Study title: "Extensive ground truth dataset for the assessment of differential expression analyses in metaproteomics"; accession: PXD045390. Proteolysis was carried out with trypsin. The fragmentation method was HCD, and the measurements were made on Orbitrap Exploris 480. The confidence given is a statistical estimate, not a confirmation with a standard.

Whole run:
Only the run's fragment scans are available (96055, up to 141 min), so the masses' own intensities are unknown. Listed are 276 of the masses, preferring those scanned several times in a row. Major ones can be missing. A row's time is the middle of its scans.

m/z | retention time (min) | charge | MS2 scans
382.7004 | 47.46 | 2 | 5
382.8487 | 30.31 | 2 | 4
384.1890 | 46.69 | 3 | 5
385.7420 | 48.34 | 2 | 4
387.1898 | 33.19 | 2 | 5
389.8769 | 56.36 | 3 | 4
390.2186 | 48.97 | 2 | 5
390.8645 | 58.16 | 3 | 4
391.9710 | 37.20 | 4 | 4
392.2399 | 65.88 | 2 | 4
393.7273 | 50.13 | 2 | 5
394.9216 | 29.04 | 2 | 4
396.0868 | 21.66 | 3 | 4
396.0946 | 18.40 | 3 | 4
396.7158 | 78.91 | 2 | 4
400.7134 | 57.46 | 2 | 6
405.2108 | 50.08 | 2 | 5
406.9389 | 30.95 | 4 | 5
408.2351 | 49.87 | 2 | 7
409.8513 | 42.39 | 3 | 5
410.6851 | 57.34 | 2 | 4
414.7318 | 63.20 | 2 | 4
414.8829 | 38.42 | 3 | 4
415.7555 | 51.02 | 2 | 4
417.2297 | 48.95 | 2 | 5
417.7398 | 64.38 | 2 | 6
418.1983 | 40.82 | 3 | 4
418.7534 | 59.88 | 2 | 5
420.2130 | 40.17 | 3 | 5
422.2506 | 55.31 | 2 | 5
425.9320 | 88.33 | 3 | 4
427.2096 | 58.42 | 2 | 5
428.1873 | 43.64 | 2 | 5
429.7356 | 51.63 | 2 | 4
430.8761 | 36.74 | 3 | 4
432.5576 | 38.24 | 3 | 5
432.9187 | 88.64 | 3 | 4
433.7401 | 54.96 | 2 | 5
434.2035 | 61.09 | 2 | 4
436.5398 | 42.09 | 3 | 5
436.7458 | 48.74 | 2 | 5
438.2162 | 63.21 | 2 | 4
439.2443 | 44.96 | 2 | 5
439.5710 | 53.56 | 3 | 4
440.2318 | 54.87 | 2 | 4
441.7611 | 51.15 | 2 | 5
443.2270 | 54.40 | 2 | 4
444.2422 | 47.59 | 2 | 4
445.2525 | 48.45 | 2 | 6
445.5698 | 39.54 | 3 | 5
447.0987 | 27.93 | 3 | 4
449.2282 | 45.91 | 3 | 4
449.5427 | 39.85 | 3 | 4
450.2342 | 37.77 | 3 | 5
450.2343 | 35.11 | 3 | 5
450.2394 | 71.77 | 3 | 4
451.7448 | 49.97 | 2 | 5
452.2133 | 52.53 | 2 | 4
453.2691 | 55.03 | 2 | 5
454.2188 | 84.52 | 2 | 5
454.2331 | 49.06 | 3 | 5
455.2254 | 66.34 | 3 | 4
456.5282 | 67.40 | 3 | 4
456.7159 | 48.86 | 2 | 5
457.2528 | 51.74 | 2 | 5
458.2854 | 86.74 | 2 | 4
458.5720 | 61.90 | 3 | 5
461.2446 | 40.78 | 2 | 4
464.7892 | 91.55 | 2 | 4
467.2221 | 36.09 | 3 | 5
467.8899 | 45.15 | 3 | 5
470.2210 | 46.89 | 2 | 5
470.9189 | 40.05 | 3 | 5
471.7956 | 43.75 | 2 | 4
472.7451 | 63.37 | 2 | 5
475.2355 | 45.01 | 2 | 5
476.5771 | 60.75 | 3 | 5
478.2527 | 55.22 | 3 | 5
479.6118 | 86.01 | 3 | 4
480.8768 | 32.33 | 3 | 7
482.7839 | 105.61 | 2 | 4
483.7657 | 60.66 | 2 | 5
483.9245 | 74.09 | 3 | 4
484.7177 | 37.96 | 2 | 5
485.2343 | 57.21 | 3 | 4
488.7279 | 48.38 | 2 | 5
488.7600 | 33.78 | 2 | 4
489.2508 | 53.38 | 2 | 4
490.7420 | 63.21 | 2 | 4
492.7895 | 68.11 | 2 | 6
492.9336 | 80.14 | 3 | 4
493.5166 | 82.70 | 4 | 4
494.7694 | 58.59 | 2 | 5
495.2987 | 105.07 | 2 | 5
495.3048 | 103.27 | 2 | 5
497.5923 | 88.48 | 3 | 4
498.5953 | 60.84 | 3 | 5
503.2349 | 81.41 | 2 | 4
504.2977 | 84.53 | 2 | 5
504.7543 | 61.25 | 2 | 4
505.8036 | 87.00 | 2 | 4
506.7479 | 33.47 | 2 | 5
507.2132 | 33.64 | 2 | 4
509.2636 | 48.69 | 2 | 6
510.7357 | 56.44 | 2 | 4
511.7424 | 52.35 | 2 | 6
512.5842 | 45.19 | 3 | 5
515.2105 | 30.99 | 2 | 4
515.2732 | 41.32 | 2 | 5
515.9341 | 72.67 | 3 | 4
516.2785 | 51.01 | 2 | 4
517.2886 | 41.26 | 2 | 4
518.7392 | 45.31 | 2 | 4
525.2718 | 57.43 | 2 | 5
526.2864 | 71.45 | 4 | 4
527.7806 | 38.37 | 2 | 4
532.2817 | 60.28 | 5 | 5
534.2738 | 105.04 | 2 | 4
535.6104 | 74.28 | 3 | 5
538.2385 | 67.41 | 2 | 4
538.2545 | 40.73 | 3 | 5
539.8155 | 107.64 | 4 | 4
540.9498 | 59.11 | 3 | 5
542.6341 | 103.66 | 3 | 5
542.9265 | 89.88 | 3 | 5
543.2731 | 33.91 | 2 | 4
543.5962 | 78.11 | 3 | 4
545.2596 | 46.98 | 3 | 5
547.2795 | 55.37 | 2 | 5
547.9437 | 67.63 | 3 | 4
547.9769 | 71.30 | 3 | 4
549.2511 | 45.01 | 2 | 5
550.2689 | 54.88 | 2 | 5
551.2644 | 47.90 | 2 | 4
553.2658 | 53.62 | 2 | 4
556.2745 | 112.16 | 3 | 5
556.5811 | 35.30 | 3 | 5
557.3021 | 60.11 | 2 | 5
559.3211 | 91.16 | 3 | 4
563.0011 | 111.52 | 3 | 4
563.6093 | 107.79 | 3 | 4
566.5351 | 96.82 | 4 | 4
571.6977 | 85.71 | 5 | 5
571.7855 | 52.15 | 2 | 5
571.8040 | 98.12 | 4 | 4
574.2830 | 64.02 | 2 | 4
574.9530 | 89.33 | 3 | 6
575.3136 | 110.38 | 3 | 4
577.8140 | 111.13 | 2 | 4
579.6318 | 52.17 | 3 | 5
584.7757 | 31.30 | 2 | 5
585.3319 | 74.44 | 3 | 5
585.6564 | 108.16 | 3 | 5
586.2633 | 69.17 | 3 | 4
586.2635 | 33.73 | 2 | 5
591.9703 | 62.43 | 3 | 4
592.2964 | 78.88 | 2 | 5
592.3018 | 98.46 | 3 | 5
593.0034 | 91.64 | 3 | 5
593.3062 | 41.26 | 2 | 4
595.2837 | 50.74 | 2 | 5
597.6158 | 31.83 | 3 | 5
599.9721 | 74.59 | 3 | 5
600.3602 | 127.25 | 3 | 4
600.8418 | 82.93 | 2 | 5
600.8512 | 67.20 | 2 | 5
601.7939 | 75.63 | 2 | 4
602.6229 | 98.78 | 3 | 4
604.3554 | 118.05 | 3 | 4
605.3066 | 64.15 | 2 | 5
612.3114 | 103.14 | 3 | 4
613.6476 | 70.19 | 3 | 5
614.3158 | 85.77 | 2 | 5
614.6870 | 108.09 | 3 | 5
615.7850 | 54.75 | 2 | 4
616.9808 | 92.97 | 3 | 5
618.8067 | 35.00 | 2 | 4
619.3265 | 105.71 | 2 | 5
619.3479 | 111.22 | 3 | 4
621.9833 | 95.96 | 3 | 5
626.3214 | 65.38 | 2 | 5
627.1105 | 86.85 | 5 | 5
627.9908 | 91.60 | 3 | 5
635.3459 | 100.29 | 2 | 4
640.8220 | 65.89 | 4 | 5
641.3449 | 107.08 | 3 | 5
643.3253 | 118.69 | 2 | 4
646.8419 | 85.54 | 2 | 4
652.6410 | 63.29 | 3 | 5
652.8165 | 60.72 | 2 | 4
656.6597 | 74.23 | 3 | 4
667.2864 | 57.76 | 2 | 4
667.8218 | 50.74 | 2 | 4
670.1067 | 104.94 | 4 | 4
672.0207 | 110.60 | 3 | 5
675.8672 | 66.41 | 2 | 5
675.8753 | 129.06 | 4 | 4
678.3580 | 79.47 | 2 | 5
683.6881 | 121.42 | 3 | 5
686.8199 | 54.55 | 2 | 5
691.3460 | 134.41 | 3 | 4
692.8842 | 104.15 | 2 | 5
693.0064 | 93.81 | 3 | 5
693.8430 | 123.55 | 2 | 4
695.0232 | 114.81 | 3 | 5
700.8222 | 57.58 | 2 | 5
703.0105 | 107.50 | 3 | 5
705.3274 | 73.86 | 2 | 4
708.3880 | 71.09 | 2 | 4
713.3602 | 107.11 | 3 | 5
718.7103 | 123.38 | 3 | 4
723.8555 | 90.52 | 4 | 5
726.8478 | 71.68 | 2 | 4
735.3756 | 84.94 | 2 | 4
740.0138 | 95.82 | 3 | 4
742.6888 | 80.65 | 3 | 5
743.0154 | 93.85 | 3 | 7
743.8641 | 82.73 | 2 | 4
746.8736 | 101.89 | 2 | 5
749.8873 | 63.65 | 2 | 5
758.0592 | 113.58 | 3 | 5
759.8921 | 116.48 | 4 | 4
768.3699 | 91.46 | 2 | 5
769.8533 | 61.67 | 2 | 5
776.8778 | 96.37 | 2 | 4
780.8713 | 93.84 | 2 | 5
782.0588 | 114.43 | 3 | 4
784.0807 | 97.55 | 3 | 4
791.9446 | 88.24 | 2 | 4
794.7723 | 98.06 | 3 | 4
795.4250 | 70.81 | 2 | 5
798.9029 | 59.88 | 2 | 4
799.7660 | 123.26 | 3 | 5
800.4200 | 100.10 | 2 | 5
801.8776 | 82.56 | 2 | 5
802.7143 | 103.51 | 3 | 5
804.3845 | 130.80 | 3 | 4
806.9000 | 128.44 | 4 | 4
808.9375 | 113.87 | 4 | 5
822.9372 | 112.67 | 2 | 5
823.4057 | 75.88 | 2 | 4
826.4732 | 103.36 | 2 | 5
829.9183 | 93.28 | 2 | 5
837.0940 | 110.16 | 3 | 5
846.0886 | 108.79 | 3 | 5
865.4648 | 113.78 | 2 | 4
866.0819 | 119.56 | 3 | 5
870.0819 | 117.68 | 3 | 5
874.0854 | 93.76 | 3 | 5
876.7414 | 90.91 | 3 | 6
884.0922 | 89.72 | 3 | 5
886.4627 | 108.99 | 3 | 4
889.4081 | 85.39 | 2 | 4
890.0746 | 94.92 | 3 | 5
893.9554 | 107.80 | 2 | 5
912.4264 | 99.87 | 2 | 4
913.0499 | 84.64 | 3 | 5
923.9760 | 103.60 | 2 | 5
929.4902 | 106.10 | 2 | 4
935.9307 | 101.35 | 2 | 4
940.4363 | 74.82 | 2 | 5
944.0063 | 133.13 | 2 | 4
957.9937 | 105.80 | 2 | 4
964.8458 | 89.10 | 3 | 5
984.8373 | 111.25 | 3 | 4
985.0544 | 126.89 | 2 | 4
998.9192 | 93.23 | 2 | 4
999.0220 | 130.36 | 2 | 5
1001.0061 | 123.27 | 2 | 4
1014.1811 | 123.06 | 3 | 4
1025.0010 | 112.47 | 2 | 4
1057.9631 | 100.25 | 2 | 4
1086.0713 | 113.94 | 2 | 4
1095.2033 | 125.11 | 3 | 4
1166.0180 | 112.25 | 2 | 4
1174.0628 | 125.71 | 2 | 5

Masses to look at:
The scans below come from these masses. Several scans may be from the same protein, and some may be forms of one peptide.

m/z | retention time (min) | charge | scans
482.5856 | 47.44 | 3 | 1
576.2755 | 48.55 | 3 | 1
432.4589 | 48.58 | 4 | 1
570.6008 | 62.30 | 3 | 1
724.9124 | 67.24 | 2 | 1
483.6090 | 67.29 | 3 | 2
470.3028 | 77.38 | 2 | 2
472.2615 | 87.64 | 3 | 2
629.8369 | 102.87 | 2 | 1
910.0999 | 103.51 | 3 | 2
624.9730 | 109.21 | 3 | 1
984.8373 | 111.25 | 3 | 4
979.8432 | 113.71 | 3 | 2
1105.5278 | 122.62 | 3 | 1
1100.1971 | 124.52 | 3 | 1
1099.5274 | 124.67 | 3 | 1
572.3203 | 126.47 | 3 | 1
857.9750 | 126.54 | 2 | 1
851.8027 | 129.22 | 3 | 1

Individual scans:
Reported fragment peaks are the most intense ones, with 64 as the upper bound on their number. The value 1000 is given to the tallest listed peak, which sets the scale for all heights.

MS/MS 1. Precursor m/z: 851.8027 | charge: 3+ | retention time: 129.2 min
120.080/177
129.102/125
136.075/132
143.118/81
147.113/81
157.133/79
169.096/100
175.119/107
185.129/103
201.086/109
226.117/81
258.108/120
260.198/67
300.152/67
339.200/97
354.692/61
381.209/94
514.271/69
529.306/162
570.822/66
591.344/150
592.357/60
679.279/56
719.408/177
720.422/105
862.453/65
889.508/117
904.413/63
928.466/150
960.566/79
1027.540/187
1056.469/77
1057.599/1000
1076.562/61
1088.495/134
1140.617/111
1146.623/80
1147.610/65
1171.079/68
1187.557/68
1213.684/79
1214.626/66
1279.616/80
Candidate: NGSSIGAVIEVIAEGVPAGLGAPIYAK - good
Ions assigned: 129.102 = y1-H2O+; 136.075 = imm(Y); 147.113 = y1+; 157.133 = int IA-CO; 169.096 = int PA; 185.129 = int IA; 201.086 = int AE; 226.117 = int PAG; 258.108 = int AEG; 339.200 = int PAGL; 381.209 = y3+; 529.306 = y11++; 591.344 = y5+; 719.408 = y7+; 889.508 = y9+; 928.466 = b10+; 960.566 = y10+; 1027.540 = b11+; 1057.599 = y11+; 1140.617 = b12+; 1213.684 = y13+

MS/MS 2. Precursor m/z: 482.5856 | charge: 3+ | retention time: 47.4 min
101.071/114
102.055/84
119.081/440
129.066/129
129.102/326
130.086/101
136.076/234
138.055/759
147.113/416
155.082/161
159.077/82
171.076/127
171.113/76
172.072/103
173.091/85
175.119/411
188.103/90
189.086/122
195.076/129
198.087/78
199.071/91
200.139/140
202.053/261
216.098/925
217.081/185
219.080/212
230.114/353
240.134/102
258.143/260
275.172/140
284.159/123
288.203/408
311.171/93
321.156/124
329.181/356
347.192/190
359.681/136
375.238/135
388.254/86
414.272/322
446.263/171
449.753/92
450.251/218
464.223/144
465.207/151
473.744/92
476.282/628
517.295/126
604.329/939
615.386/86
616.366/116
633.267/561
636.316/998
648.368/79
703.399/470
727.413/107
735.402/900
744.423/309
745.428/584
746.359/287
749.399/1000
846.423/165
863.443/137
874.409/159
Candidate: QSIDAEGKNVDIR selected as M+1 - fair
Ions assigned: 101.071 = a1+; 102.055 = imm(E); 175.119 = y1+; 188.103 = a2+; 198.087 = b2-H2O+; 199.071 = b2-NH3+; 216.098 = b2+; 288.203 = y2+; 311.171 = b3-H2O+; 329.181 = b3+; 727.413 = y6-NH3+

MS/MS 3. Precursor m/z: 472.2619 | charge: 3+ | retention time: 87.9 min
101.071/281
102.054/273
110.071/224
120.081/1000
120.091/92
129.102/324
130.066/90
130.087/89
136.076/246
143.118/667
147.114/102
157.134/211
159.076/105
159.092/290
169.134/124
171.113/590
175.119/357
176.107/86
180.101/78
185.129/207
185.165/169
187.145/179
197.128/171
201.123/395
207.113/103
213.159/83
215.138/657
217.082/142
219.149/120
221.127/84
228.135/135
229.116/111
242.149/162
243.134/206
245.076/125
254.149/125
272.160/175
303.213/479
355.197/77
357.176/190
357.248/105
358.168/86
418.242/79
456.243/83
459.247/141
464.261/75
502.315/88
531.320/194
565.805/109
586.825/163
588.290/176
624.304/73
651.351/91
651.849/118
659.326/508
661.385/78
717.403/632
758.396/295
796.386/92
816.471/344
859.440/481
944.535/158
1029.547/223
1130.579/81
Candidate: LEDLQVWLDKR - firm
Ions assigned: 101.071 = imm(Q); 102.054 = imm(E); 159.092 = imm(W); 175.119 = y1+; 215.138 = a2+; 243.134 = b2+; 303.213 = y2+; 357.176 = int DLQ; 418.242 = y3+; 456.243 = int DLQV; 464.261 = y7-NH3++; 531.320 = y4+; 586.825 = y9++; 651.351 = y10++; 651.849 = y10++ iso1; 717.403 = y5+; 816.471 = y6+; 944.535 = y7+

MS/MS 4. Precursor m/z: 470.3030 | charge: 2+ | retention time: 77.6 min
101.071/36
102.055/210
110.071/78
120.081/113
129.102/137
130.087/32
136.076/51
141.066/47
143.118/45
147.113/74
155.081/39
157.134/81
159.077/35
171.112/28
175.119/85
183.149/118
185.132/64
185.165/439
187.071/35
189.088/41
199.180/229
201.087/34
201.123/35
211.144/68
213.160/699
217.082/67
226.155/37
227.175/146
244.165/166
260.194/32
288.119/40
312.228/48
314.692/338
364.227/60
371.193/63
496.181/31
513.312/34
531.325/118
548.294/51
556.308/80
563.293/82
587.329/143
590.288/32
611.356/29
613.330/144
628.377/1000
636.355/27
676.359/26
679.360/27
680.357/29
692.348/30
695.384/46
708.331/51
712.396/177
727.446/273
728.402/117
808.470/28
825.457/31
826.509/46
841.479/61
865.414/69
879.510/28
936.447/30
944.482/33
Candidate: LVVPGVTVR - firm
Ions assigned: 155.081 = int PG; 175.119 = y1+; 185.165 = a2+; 201.123 = int VT; 213.160 = b2+; 312.228 = b3+; 314.692 = y6++; 364.227 = y7++; 513.312 = y5-H2O+; 531.325 = y5+; 611.356 = y6-NH3+; 628.377 = y6+; 727.446 = y7+; 826.509 = y8+
Probable co-eluting peptide: ADGLHLSGNAEALSEAIDKHAPK [z=5] - 147.113 = y1+; 187.071 = b2+; 244.165 = y2+; 695.384 = y6+; 808.470 = y7+; 865.414 = b9+; 879.510 = y8+; 936.447 = b10+

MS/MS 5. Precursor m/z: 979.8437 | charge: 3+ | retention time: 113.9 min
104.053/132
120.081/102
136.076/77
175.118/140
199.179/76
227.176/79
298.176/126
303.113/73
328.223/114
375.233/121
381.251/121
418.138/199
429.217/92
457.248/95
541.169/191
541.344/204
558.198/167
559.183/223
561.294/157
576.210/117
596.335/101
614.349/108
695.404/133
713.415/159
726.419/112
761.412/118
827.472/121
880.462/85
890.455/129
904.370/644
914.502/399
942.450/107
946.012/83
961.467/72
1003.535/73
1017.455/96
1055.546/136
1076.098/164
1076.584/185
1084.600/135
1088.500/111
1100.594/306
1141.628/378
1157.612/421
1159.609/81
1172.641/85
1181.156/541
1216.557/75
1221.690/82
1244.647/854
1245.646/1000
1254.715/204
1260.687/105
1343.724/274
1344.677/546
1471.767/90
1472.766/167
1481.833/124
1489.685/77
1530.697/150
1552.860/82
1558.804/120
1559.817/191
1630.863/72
Candidate: MGNDGTPIFLSNHAGGILGGISTGQPVVAR selected as M+1 - firm
Ions assigned: 104.053 = imm(M); 120.081 = imm(F); 175.118 = y1+; 303.113 = b3+; 418.138 = b4+; 541.344 = y5+; 558.198 = b6-H2O+; 559.183 = b6-NH3+; 576.210 = b6+; 726.419 = y7+; 827.472 = y8+; 914.502 = y9+; 946.012 = y20++; 1076.098 = y22++; 1084.600 = y11+; 1141.628 = y12+; 1172.641 = y24-NH3++; 1181.156 = y24++; 1254.715 = y13+; 1481.833 = y16+; 1552.860 = y17+

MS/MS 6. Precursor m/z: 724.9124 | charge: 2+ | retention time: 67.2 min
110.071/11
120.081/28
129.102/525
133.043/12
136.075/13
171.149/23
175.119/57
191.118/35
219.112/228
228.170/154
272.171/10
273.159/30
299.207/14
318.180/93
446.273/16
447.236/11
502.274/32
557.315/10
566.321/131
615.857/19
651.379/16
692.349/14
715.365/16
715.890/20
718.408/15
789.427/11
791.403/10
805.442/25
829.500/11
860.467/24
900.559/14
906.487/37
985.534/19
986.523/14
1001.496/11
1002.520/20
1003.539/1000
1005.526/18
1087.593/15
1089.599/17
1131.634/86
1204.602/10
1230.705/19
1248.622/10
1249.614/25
Candidate: FAVKPTSSILTER - firm
Ions assigned: 120.081 = imm(F); 175.119 = y1+; 191.118 = a2+; 219.112 = b2+; 228.170 = int VK; 299.207 = int AVK; 318.180 = b3+; 446.273 = b4+; 502.274 = y9++; 557.315 = y10-H2O++; 566.321 = y10++; 615.857 = y11++; 651.379 = y12++; 718.408 = y6+; 805.442 = y7+; 906.487 = y8+; 985.534 = y9-H2O+; 1003.539 = y9+; 1131.634 = y10+; 1230.705 = y11+

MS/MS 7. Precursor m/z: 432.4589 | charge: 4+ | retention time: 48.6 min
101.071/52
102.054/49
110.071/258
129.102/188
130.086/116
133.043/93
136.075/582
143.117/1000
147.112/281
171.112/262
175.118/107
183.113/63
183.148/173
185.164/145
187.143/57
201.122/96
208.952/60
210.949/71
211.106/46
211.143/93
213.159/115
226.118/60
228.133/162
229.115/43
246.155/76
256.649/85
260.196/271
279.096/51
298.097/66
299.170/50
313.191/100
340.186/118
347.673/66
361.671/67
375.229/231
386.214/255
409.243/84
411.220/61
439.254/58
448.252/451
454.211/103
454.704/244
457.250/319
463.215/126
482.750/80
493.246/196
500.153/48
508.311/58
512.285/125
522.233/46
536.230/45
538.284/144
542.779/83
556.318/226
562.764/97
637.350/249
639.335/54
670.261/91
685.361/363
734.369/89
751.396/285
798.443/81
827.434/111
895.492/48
Candidate: QYRPGHADYTYDLK - good
Ions assigned: 101.071 = a1+; 110.071 = imm(H); 129.102 = y1-H2O+; 130.086 = y1-NH3+; 136.075 = imm(Y); 147.112 = y1+; 260.196 = y2+; 361.671 = b6-NH3++; 375.229 = y3+; 454.211 = b8-H2O++; 454.704 = b8-NH3++; 463.215 = b8++; 536.230 = b9-NH3++; 538.284 = y4+; 639.335 = y5+

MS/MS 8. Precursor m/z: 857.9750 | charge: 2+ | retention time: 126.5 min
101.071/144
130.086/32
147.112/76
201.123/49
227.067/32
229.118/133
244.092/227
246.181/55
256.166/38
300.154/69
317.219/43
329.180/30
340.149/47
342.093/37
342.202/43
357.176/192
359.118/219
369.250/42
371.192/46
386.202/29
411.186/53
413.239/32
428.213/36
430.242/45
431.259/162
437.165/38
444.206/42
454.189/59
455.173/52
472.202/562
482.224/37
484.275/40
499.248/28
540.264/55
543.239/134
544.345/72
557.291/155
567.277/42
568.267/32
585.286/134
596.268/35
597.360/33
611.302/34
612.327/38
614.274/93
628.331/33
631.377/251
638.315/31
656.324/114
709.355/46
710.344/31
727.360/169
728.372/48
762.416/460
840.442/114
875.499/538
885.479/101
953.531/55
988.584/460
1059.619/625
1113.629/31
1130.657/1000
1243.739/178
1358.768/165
Candidate: LDQDIAALLMSINAVK - firm
Ions assigned: 101.071 = imm(Q); 130.086 = y1-NH3+; 147.112 = y1+; 201.123 = a2+; 229.118 = b2+; 244.092 = int DQ; 246.181 = y2+; 256.166 = int IAA; 300.154 = int DIA; 317.219 = y3+; 329.180 = a3+; 340.149 = b3-NH3+; 357.176 = b3+; 359.118 = int DQD; 369.250 = int IAAL; 371.192 = int DIAA; 386.202 = int SINA; 428.213 = int QDIA; 431.259 = y4+; 444.206 = a4+; 454.189 = b4-H2O+; 455.173 = b4-NH3+; 472.202 = b4+; 544.345 = y5+; 557.291 = a5+; 567.277 = b5-H2O+; 585.286 = b5+; 628.331 = a6+; 631.377 = y6+; 638.315 = b6-H2O+; 656.324 = b6+; 709.355 = b7-H2O+; 727.360 = b7+; 762.416 = y7+; 840.442 = b8+; 875.499 = y8+; 953.531 = b9+; 988.584 = y9+; 1059.619 = y10+; 1113.629 = y11-NH3+; 1130.657 = y11+; 1243.739 = y12+; 1358.768 = y13+

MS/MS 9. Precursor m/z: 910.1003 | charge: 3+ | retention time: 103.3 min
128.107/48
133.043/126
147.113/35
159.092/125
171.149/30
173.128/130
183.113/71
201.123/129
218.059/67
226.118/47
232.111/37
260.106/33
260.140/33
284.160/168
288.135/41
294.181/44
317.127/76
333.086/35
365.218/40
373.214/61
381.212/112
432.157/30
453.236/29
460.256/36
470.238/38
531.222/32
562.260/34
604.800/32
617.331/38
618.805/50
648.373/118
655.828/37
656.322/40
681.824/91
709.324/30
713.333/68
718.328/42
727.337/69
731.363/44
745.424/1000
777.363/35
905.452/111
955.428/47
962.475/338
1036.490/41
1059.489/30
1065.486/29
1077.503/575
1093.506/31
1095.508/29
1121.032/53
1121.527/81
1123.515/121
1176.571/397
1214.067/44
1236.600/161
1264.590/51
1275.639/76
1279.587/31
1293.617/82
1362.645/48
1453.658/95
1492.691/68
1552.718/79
Candidate: VTTWGESHGPALGC[Carbamidomethyl]VVDGC[Carbamidomethyl]PPGLSFK - firm
Ions assigned: 133.043 = imm(C(cam)); 147.113 = y1+; 159.092 = imm(W); 173.128 = a2+; 183.113 = b2-H2O+; 201.123 = b2+; 218.059 = int GC[Carbamidomethyl]; 226.118 = int GPA; 232.111 = int C[Carbamidomethyl]V-CO; 260.106 = int C[Carbamidomethyl]V; 260.140 = int TW-CO; 284.160 = b3-H2O+; 288.135 = int TW; 294.181 = y2+; 317.127 = int GC[Carbamidomethyl]V; 333.086 = int DGC[Carbamidomethyl]; 365.218 = int PPGL; 373.214 = y7++; 381.212 = y3+; 432.157 = int VDGC[Carbamidomethyl]; 453.236 = y8++; 470.238 = b4-H2O+; 562.260 = b11++; 618.805 = b12++; 648.373 = y6+; 727.337 = b14++; 745.424 = y7+; 905.452 = y8+; 955.428 = b9+; 962.475 = y9+; 1059.489 = y10-H2O+; 1077.503 = y10+; 1121.032 = y22++; 1121.527 = y22++ iso1; 1123.515 = b11+; 1176.571 = y11+; 1214.067 = y23++; 1236.600 = b12+; 1264.590 = y24++; 1275.639 = y12+; 1293.617 = b13+; 1453.658 = b14+; 1492.691 = y14+; 1552.718 = b15+

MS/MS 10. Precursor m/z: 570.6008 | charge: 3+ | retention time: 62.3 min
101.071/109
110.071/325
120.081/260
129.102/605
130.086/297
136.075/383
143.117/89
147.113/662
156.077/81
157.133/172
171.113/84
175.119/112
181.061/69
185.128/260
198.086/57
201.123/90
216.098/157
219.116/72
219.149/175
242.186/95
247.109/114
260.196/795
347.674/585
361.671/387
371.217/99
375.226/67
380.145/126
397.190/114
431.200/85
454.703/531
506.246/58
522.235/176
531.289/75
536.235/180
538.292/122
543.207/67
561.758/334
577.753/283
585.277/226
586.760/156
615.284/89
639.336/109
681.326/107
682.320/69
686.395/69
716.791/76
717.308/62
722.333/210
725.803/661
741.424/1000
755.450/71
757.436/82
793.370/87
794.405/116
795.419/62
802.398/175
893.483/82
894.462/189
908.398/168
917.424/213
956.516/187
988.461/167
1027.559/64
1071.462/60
Compared with scan 7, this peptide measures about 17.03 Da lighter. Shared peaks include that scan's y1+, y2+, y3+ and y5+. Moved by the same mass, divided by the ion's charge: scan 7's b8++ to 454.703.
Candidate: [Gln->pyro-Glu]-QYRPGHADYTYDLK - firm
Ions assigned: 101.071 = imm(Q); 110.071 = imm(H); 129.102 = y1-H2O+; 130.086 = y1-NH3+; 136.075 = imm(Y); 147.113 = y1+; 242.186 = y2-H2O+; 247.109 = a2+; 260.196 = y2+; 361.671 = b6++; 375.226 = y3+; 380.145 = int DYT; 397.190 = b7++; 431.200 = b3+; 454.703 = b8++; 536.235 = b9++; 543.207 = int DYTY; 577.753 = b10-H2O++; 585.277 = b5+; 586.760 = b10++; 639.336 = y5+; 716.791 = b12-H2O++; 722.333 = b6+; 725.803 = b12++; 793.370 = b7+; 802.398 = y6+; 908.398 = b8+; 917.424 = y7+; 988.461 = y8+; 1071.462 = b9+

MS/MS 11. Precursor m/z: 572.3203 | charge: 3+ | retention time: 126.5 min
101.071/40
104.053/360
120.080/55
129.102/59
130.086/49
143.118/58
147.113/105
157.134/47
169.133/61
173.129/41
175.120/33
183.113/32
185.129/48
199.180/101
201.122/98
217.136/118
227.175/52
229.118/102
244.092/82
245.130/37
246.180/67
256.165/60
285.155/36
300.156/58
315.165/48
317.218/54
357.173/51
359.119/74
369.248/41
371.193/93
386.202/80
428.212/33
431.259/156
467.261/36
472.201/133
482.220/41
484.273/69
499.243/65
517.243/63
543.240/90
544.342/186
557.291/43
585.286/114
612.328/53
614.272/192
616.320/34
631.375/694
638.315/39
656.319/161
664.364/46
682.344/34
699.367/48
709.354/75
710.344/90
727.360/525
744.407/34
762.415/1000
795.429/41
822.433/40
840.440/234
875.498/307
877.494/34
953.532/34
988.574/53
Same neutral mass as scan 8, at another charge and at about the same time. Shared peaks include scan 8's y2+, y3+, y4+, y5+, y6+, y7+, y8+ and y9+.
Candidate: LDQDIAALLMSINAVK - firm
Ions assigned: 101.071 = imm(Q); 104.053 = imm(M); 129.102 = y1-H2O+; 130.086 = y1-NH3+; 147.113 = y1+; 157.134 = int IA-CO; 185.129 = int IA; 199.180 = int LL-CO; 201.122 = a2+; 217.136 = int LM-CO; 227.175 = int LL; 229.118 = b2+; 244.092 = int DQ; 245.130 = int LM; 246.180 = y2+; 256.165 = int IAA; 285.155 = int NAV; 300.156 = int DIA; 315.165 = int SIN; 317.218 = y3+; 357.173 = b3+; 359.119 = int DQD; 369.248 = int IAAL; 371.193 = int DIAA; 386.202 = int SINA; 428.212 = int QDIA; 431.259 = y4+; 472.201 = b4+; 544.342 = y5+; 557.291 = a5+; 585.286 = b5+; 631.375 = y6+; 638.315 = b6-H2O+; 656.319 = b6+; 699.367 = a7+; 709.354 = b7-H2O+; 727.360 = b7+; 744.407 = y7-H2O+; 762.415 = y7+; 822.433 = b8-H2O+; 840.440 = b8+; 875.498 = y8+; 953.532 = b9+; 988.574 = y9+

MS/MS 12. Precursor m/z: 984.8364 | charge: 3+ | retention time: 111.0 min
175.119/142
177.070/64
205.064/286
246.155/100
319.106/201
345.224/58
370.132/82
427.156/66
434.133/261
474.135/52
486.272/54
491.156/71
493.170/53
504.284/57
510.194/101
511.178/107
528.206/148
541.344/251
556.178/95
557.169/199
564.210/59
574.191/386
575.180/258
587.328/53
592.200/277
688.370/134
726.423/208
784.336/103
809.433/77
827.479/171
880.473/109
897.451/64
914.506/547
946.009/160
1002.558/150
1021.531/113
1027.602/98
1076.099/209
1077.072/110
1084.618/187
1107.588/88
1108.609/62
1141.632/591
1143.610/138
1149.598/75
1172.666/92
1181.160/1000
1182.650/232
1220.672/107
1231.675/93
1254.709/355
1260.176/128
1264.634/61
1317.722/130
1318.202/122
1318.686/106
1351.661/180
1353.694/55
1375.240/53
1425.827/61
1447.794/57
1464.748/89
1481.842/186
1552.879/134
Candidate: M[Oxidation]GNDGTPIFLSNHAGGILGGISTGQPVVAR - firm
Ions assigned: 175.119 = y1+; 177.070 = a2+; 205.064 = b2+; 246.155 = y2+; 319.106 = b3+; 345.224 = y3+; 427.156 = b5-CH4SO+; 434.133 = b4+; 474.135 = b5-NH3+; 491.156 = b5+; 528.206 = b6-CH4SO+; 541.344 = y5+; 564.210 = a6+; 574.191 = b6-H2O+; 575.180 = b6-NH3+; 592.200 = b6+; 726.423 = y7+; 784.336 = b8-H2O+; 827.479 = y8+; 914.506 = y9+; 946.009 = y20++; 1002.558 = y21++; 1076.099 = y22++; 1084.618 = y11+; 1141.632 = y12+; 1181.160 = y24++; 1231.675 = y25++; 1254.709 = y13+; 1260.176 = y26++; 1481.842 = y16+; 1552.879 = y17+
Probable co-eluting peptide: TAAFLLSDGAGYITGQNIR [z=2] - 504.284 = b5+; 587.328 = y5+; 688.370 = y6+; 1149.598 = y11+; 1264.634 = y12+; 1351.661 = y13+; 1464.748 = y14+

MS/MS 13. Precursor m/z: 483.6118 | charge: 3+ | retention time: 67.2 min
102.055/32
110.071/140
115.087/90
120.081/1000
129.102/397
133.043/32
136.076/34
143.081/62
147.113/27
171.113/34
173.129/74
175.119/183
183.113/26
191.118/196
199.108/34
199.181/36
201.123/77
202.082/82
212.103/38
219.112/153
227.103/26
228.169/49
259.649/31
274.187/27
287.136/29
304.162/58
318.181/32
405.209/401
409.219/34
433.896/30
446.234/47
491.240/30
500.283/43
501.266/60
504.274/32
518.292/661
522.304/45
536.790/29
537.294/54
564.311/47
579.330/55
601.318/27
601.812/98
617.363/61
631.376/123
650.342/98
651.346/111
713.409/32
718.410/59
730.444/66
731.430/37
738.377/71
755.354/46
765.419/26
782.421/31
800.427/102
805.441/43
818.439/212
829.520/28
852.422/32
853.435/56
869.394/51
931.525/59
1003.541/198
Same neutral mass as scan 6, in a different charge state and at about the same time. Shared peaks include that scan's b2+, b3+, y1+, y6+, y7+ and y9+.
Candidate: FAVKPTSSILTER - good
Ions assigned: 102.055 = imm(E); 120.081 = imm(F); 171.113 = int AV; 173.129 = int SI-CO; 175.119 = y1+; 183.113 = int SI-H2O; 191.118 = a2+; 199.108 = int PT; 201.123 = int SI; 219.112 = b2+; 228.169 = int VK; 259.649 = y4++; 287.136 = y2-NH3+; 304.162 = y2+; 318.181 = b3+; 405.209 = y3+; 500.283 = y4-H2O+; 501.266 = y4-NH3+; 518.292 = y4+; 631.376 = y5+; 718.410 = y6+; 800.427 = b8-H2O+; 805.441 = y7+; 818.439 = b8+; 931.525 = b9+; 1003.541 = y9+

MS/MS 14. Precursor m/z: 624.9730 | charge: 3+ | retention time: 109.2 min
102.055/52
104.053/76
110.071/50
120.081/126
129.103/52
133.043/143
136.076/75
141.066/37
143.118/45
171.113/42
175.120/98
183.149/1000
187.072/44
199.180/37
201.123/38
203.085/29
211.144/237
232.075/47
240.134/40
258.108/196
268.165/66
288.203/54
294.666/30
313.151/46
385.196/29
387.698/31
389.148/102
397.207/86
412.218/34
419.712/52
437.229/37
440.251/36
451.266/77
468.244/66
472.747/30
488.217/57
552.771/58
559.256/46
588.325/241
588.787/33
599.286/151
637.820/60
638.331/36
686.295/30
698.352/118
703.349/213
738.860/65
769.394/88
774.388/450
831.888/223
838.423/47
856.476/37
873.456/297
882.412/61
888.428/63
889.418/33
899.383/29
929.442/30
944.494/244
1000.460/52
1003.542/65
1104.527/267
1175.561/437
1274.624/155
Candidate: PIGEAMVAC[Carbamidomethyl]AVADHYLR - firm
Ions assigned: 102.055 = imm(E); 104.053 = imm(M); 110.071 = imm(H); 133.043 = imm(C(cam)); 136.076 = imm(Y); 143.118 = int IG-CO; 171.113 = int IG; 175.120 = y1+; 183.149 = a2+; 187.072 = int GE; 203.085 = int AM; 211.144 = b2+; 232.075 = int AC[Carbamidomethyl]; 258.108 = int GEA; 268.165 = b3+; 288.203 = y2+; 294.666 = y4++; 387.698 = y6++; 389.148 = int GEAM; 397.207 = b4+; 437.229 = y7++; 440.251 = a5+; 451.266 = y3+; 468.244 = b5+; 472.747 = y8++; 552.771 = y9++; 588.325 = y4+; 599.286 = b6+; 637.820 = y11++; 698.352 = b7+; 703.349 = y5+; 738.860 = y13++; 769.394 = b8+; 774.388 = y6+; 831.888 = y15++; 873.456 = y7+; 888.428 = y16++; 944.494 = y8+; 1000.460 = b10+; 1104.527 = y9+; 1175.561 = y10+; 1274.624 = y11+

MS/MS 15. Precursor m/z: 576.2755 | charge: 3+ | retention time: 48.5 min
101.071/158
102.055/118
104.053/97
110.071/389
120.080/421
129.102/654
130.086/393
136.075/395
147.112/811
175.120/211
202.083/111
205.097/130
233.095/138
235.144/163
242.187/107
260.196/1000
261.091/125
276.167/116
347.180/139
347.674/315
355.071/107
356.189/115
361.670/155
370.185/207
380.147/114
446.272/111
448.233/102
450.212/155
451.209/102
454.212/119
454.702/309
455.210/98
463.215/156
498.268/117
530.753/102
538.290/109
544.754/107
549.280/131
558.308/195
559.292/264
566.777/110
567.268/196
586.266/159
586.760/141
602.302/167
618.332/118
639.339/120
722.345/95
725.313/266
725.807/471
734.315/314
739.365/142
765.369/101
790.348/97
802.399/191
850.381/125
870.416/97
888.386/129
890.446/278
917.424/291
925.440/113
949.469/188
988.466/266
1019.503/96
The same neutral mass as scan 7, at another charge and at about the same time. The peaks in common include scan 7's b8++, y1+, y2+, y4+ and y5+.
Candidate: QYRPGHADYTYDLK - firm
Ions assigned: 101.071 = a1+; 110.071 = imm(H); 129.102 = y1-H2O+; 130.086 = y1-NH3+; 136.075 = imm(Y); 147.112 = y1+; 242.187 = y2-H2O+; 260.196 = y2+; 361.670 = b6-NH3++; 370.185 = b6++; 380.147 = int DYT; 448.233 = b3+; 450.212 = y7-H2O++; 454.212 = b8-H2O++; 454.702 = b8-NH3++; 463.215 = b8++; 538.290 = y4+; 544.754 = b9++; 586.266 = b10-H2O++; 586.760 = b10-NH3++; 602.302 = b5+; 639.339 = y5+; 722.345 = b6-NH3+; 725.313 = b12-H2O++; 725.807 = b12-NH3++; 734.315 = b12++; 739.365 = b6+; 802.399 = y6+; 917.424 = y7+; 925.440 = b8+; 988.466 = y8+

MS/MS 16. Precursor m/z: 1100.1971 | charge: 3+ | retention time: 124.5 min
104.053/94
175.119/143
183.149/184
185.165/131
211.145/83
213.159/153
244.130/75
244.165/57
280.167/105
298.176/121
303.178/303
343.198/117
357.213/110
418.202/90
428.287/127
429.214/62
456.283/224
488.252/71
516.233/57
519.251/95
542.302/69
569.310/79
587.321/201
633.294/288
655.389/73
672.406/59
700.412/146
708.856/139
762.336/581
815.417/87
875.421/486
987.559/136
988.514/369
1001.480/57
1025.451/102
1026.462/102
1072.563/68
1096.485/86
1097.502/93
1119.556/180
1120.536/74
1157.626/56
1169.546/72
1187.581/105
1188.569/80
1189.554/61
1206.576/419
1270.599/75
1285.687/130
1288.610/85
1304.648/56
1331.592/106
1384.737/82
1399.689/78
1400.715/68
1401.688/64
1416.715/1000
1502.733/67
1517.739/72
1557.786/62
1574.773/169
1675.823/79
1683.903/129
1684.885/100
Candidate: VLSGVMLDADGETMTTTGTPISMLIENTDQR selected as M+2 - firm
Ions assigned: 104.053 = imm(M); 175.119 = y1+; 183.149 = int PI-CO; 185.165 = a2+; 211.145 = int PI; 213.159 = b2+; 244.130 = int SGV; 280.167 = int PIS-H2O; 298.176 = int PIS; 303.178 = y2+; 357.213 = b4+; 418.202 = y3+; 428.287 = a5+; 429.214 = y7-H2O++; 456.283 = b5+; 519.251 = y4+; 542.302 = int PISML; 569.310 = b6-H2O+; 587.321 = b6+; 633.294 = y5+; 672.406 = a7+; 700.412 = b7+; 708.856 = y12++; 762.336 = y6+; 815.417 = b8+; 875.421 = y7+; 988.514 = y8+; 1001.480 = b10+; 1119.556 = y9+; 1169.546 = b12-H2O+; 1187.581 = b12+; 1188.569 = y10-H2O+; 1189.554 = y10-NH3+; 1206.576 = y10+; 1270.599 = b13-H2O+; 1288.610 = b13+; 1399.689 = y12-NH3+; 1416.715 = y12+; 1517.739 = y13+; 1557.786 = y14-NH3+; 1574.773 = y14+; 1675.823 = y15+

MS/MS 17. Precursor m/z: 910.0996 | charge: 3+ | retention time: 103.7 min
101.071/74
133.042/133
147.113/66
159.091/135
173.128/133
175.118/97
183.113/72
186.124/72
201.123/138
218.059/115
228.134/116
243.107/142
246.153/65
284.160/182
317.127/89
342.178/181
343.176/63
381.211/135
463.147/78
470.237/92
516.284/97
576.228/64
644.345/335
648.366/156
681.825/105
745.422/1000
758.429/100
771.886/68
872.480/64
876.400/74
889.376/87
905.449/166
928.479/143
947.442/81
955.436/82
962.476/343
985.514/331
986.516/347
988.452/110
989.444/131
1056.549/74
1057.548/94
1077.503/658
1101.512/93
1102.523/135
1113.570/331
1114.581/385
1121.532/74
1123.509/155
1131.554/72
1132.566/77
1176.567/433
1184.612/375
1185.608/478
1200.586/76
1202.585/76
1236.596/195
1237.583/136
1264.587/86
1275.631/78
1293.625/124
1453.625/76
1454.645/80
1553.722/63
The same precursor as scan 9 and at about the same time. The peaks in common include that scan's y6+, y7+, y8+, y9+, y10+, y11+, y12+ and y24++.
Candidate: VTTWGESHGPALGC[Carbamidomethyl]VVDGC[Carbamidomethyl]PPGLSFK - firm
Ions assigned: 133.042 = imm(C(cam)); 147.113 = y1+; 159.091 = imm(W); 173.128 = a2+; 183.113 = b2-H2O+; 201.123 = b2+; 218.059 = int GC[Carbamidomethyl]; 284.160 = b3-H2O+; 317.127 = int GC[Carbamidomethyl]V; 381.211 = y3+; 470.237 = b4-H2O+; 648.366 = y6+; 745.422 = y7+; 905.449 = y8+; 955.436 = b9+; 962.476 = y9+; 1077.503 = y10+; 1123.509 = b11+; 1176.567 = y11+; 1236.596 = b12+; 1264.587 = y24++; 1275.631 = y12+; 1293.625 = b13+; 1453.625 = b14+
Probable co-eluting peptide: MSEDLGQQVIVQNVAGAGGNLGAGNVAR [z=3] - 175.118 = y1+; 246.153 = y2+; 463.147 = b4+; 516.284 = y5+; 576.228 = b5+; 644.345 = y7+; 985.514 = y11+; 1056.549 = y12+; 1113.570 = y13+; 1184.612 = y14+; 1200.586 = b11+

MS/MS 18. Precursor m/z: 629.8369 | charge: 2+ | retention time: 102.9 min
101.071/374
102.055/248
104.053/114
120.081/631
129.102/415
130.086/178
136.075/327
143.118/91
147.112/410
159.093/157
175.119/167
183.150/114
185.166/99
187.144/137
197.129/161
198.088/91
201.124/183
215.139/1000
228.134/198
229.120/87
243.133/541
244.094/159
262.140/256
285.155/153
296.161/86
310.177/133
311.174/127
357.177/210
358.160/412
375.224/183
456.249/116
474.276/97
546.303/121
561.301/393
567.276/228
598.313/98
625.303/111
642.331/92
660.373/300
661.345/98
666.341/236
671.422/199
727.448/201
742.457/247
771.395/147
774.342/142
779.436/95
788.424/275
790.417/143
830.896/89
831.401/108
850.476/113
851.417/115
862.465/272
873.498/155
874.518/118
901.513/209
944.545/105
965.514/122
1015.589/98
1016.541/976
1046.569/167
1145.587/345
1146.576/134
Against scan 3, the neutral mass is about 156.10 Da lighter. The peaks in common include scan 3's b2+. Moved by the same mass: scan 3's y2+ to 147.112 (y1+ here), y3+ to 262.140 (y2+ here), y4+ to 375.224 (y3+ here), y5+ to 561.301 (y4+ here), y6+ to 660.373 (y5+ here).
Candidate: LEDLQVWLDK - firm
Ions assigned: 101.071 = imm(Q); 102.055 = imm(E); 129.102 = y1-H2O+; 130.086 = y1-NH3+; 147.112 = y1+; 159.093 = imm(W); 201.124 = int DL-CO; 215.139 = a2+; 228.134 = int QV; 229.120 = int DL; 243.133 = b2+; 262.140 = y2+; 357.177 = int DLQ; 358.160 = b3+; 375.224 = y3+; 561.301 = y4+; 660.373 = y5+; 788.424 = y6+; 901.513 = y7+; 1016.541 = y8+; 1145.587 = y9+

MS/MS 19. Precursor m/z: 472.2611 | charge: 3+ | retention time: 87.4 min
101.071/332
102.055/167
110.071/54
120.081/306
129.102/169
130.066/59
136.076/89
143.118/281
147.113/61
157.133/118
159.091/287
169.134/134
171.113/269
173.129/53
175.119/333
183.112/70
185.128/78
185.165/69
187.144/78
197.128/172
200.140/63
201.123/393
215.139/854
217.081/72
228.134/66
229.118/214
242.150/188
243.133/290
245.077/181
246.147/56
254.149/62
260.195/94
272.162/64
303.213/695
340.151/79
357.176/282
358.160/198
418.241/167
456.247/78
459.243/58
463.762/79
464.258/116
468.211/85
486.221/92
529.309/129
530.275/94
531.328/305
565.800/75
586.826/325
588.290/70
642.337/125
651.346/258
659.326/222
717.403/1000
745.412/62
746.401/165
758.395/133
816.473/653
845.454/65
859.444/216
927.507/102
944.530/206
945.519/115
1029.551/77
Same precursor as scan 3 and at about the same time. The peaks in common include scan 3's y2+, y3+, y4+, y5+, y6+, y7+, y9++ and y10++.
Candidate: LEDLQVWLDKR - firm
Ions assigned: 101.071 = imm(Q); 102.055 = imm(E); 159.091 = imm(W); 175.119 = y1+; 200.140 = int QV-CO; 201.123 = int DL-CO; 215.139 = a2+; 217.081 = int ED-CO; 228.134 = int QV; 229.118 = int DL; 242.150 = int LQ; 243.133 = b2+; 245.077 = int ED; 303.213 = y2+; 340.151 = b3-H2O+; 357.176 = int DLQ; 358.160 = b3+; 418.241 = y3+; 456.247 = int DLQV; 463.762 = y7-H2O++; 464.258 = y7-NH3++; 486.221 = int EDLQ; 529.309 = y8++; 531.328 = y4+; 586.826 = y9++; 642.337 = y10-H2O++; 651.346 = y10++; 717.403 = y5+; 816.473 = y6+; 927.507 = y7-NH3+; 944.530 = y7+
Probable co-eluting peptide: VALTGLTVAEHFR [z=3] - 171.113 = b2+; 459.243 = y3+; 588.290 = y4+; 659.326 = y5+; 758.395 = y6+; 859.444 = y7+; 1029.551 = y9+

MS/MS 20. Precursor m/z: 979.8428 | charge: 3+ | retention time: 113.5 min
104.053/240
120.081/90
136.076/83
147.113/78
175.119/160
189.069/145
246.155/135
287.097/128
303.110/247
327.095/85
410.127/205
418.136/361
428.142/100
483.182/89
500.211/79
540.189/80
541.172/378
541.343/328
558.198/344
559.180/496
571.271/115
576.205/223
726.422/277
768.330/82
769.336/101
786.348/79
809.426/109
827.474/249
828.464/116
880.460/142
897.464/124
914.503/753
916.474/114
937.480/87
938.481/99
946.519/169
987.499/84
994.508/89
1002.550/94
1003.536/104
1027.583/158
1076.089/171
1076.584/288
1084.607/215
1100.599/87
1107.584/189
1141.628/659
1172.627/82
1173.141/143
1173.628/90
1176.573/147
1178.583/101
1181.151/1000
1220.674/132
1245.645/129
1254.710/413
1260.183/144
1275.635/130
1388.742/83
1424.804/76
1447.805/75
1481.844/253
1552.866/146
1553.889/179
Candidate: MGNDGTPIFLSNHAGGILGGISTGQPVVAR selected as M+1 - firm
Ions assigned: 104.053 = imm(M); 120.081 = imm(F); 175.119 = y1+; 189.069 = b2+; 246.155 = y2+; 287.097 = int GND; 303.110 = b3+; 418.136 = b4+; 541.343 = y5+; 558.198 = b6-H2O+; 559.180 = b6-NH3+; 576.205 = b6+; 726.422 = y7+; 768.330 = b8-H2O+; 769.336 = b8-H2O+ iso1; 786.348 = b8+; 827.474 = y8+; 914.503 = y9+; 1002.550 = y21++; 1027.583 = y10+; 1076.089 = y22++; 1076.584 = y22++ iso1; 1084.607 = y11+; 1141.628 = y12+; 1172.627 = y24-NH3++; 1181.151 = y24++; 1254.710 = y13+; 1260.183 = y26++; 1424.804 = y15+; 1481.844 = y16+; 1552.866 = y17+

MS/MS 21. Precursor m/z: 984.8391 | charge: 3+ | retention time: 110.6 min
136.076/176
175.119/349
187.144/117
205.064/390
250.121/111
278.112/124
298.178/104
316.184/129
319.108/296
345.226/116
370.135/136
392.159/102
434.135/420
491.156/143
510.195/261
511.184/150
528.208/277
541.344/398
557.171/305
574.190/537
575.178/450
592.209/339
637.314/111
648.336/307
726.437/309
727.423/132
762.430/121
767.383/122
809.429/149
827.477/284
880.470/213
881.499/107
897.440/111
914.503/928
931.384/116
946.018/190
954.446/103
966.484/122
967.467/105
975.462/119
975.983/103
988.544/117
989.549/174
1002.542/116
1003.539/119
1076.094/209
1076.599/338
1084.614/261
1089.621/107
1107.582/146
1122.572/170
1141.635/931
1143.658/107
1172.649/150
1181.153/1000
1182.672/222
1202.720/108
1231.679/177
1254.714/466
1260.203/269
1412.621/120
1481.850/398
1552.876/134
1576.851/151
The same precursor as scan 12 and at about the same time. Recurring here: that scan's y16+, y17+, y20++, y21++, y22++, y24++, y25++ and y26++.
Candidate: M[Oxidation]GNDGTPIFLSNHAGGILGGISTGQPVVAR - firm
Ions assigned: 175.119 = y1+; 205.064 = b2+; 319.108 = b3+; 345.226 = y3+; 370.135 = b4-CH4SO+; 434.135 = b4+; 491.156 = b5+; 528.208 = b6-CH4SO+; 541.344 = y5+; 574.190 = b6-H2O+; 575.178 = b6-NH3+; 592.209 = b6+; 726.437 = y7+; 827.477 = y8+; 897.440 = b18-H2O++; 914.503 = y9+; 931.384 = b9-H2O+; 946.018 = y20++; 954.446 = b20-H2O++; 1002.542 = y21++; 1076.094 = y22++; 1076.599 = y22++ iso1; 1084.614 = y11+; 1141.635 = y12+; 1172.649 = y24-NH3++; 1181.153 = y24++; 1231.679 = y25++; 1254.714 = y13+; 1260.203 = y26++; 1481.850 = y16+; 1552.876 = y17+

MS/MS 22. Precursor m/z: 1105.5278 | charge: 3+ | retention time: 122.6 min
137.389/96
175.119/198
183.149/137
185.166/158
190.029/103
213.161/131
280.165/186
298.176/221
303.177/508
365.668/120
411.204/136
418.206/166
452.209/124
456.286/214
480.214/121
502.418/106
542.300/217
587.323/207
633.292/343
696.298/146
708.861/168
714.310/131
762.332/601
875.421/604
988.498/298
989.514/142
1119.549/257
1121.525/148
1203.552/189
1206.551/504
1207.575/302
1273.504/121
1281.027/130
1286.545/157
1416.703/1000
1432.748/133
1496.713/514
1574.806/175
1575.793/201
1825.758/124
Candidate: VLSGVMLDADGETM[Oxidation]TTTGTPISMLIENTDQR selected as M+2 - fair or VLSGVM[Oxidation]LDADGETMTTTGTPISMLIENTDQR selected as M+2 - speculative
The peaks do not settle the modification site.
Ions assigned (top candidate): 175.119 = y1+; 185.166 = a2+; 213.161 = b2+; 280.165 = int PIS-H2O; 298.176 = int PIS; 303.177 = y2+; 418.206 = y3+; 456.286 = b5+; 542.300 = int PISML; 587.323 = b6+; 633.292 = y5+; 708.861 = y12++; 762.332 = y6+; 875.421 = y7+; 988.498 = y8+; 1119.549 = y9+; 1416.703 = y12+; 1574.806 = y14+

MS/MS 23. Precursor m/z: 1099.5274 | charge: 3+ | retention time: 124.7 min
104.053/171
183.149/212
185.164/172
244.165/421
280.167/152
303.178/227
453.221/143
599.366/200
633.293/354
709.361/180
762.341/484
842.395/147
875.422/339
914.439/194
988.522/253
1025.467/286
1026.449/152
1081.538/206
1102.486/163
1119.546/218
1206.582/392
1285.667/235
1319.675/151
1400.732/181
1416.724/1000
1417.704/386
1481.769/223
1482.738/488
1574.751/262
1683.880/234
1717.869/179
Candidate: VLSGVMLDADGETMTTTGTPISMLIENTDQR - good
Ions assigned: 104.053 = imm(M); 185.164 = a2+; 303.178 = y2+; 633.293 = y5+; 762.341 = y6+; 875.422 = y7+; 988.522 = y8+; 1119.546 = y9+; 1206.582 = y10+; 1319.675 = y11+; 1416.724 = y12+

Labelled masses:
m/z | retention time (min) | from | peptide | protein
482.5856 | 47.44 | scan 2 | QSIDAEGKNVDIR selected as M+1 (uncertain) | aroC, if the peptide is right
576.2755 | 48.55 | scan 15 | QYRPGHADYTYDLK | aroC
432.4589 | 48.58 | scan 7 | QYRPGHADYTYDLK | aroC
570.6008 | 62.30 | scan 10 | [Gln->pyro-Glu]-QYRPGHADYTYDLK | aroC
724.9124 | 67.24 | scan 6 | FAVKPTSSILTER | aroC
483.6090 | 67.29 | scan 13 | FAVKPTSSILTER | aroC
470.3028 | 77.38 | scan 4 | LVVPGVTVR | aroC
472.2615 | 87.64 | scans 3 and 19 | LEDLQVWLDKR | aroC
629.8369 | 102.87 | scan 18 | LEDLQVWLDK | aroC
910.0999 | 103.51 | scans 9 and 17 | VTTWGESHGPALGC[Carbamidomethyl]VVDGC[Carbamidomethyl]PPGLSFK | aroC
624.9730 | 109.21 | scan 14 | PIGEAMVAC[Carbamidomethyl]AVADHYLR | aroC
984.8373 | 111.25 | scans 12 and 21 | M[Oxidation]GNDGTPIFLSNHAGGILGGISTGQPVVAR | aroC
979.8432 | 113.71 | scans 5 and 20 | MGNDGTPIFLSNHAGGILGGISTGQPVVAR selected as M+1 | aroC
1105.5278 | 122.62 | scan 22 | VLSGVMLDADGETM[Oxidation]TTTGTPISMLIENTDQR selected as M+2 (site uncertain) | aroC
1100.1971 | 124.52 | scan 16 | VLSGVMLDADGETMTTTGTPISMLIENTDQR selected as M+2 | aroC
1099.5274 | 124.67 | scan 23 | VLSGVMLDADGETMTTTGTPISMLIENTDQR | aroC
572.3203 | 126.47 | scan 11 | LDQDIAALLMSINAVK | aroC
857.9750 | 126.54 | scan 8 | LDQDIAALLMSINAVK | aroC
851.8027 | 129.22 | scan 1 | NGSSIGAVIEVIAEGVPAGLGAPIYAK | aroC

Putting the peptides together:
- Scans 1, 3, 4, 5, 6, 7, 8, 9, 10, 11, 12, 13, 14, 15, 16, 17, 18, 19, 20, 21, 22 and 23: 11 peptides of Chorismate synthase (aroC, Q1MKK1, Rhizobium johnstonii). These scans cover residues 12-48, 67-97, 107-120, 149-157, 204-246, 270-312 and 340-356 of its 365 residues. Scan 2 may belong here too.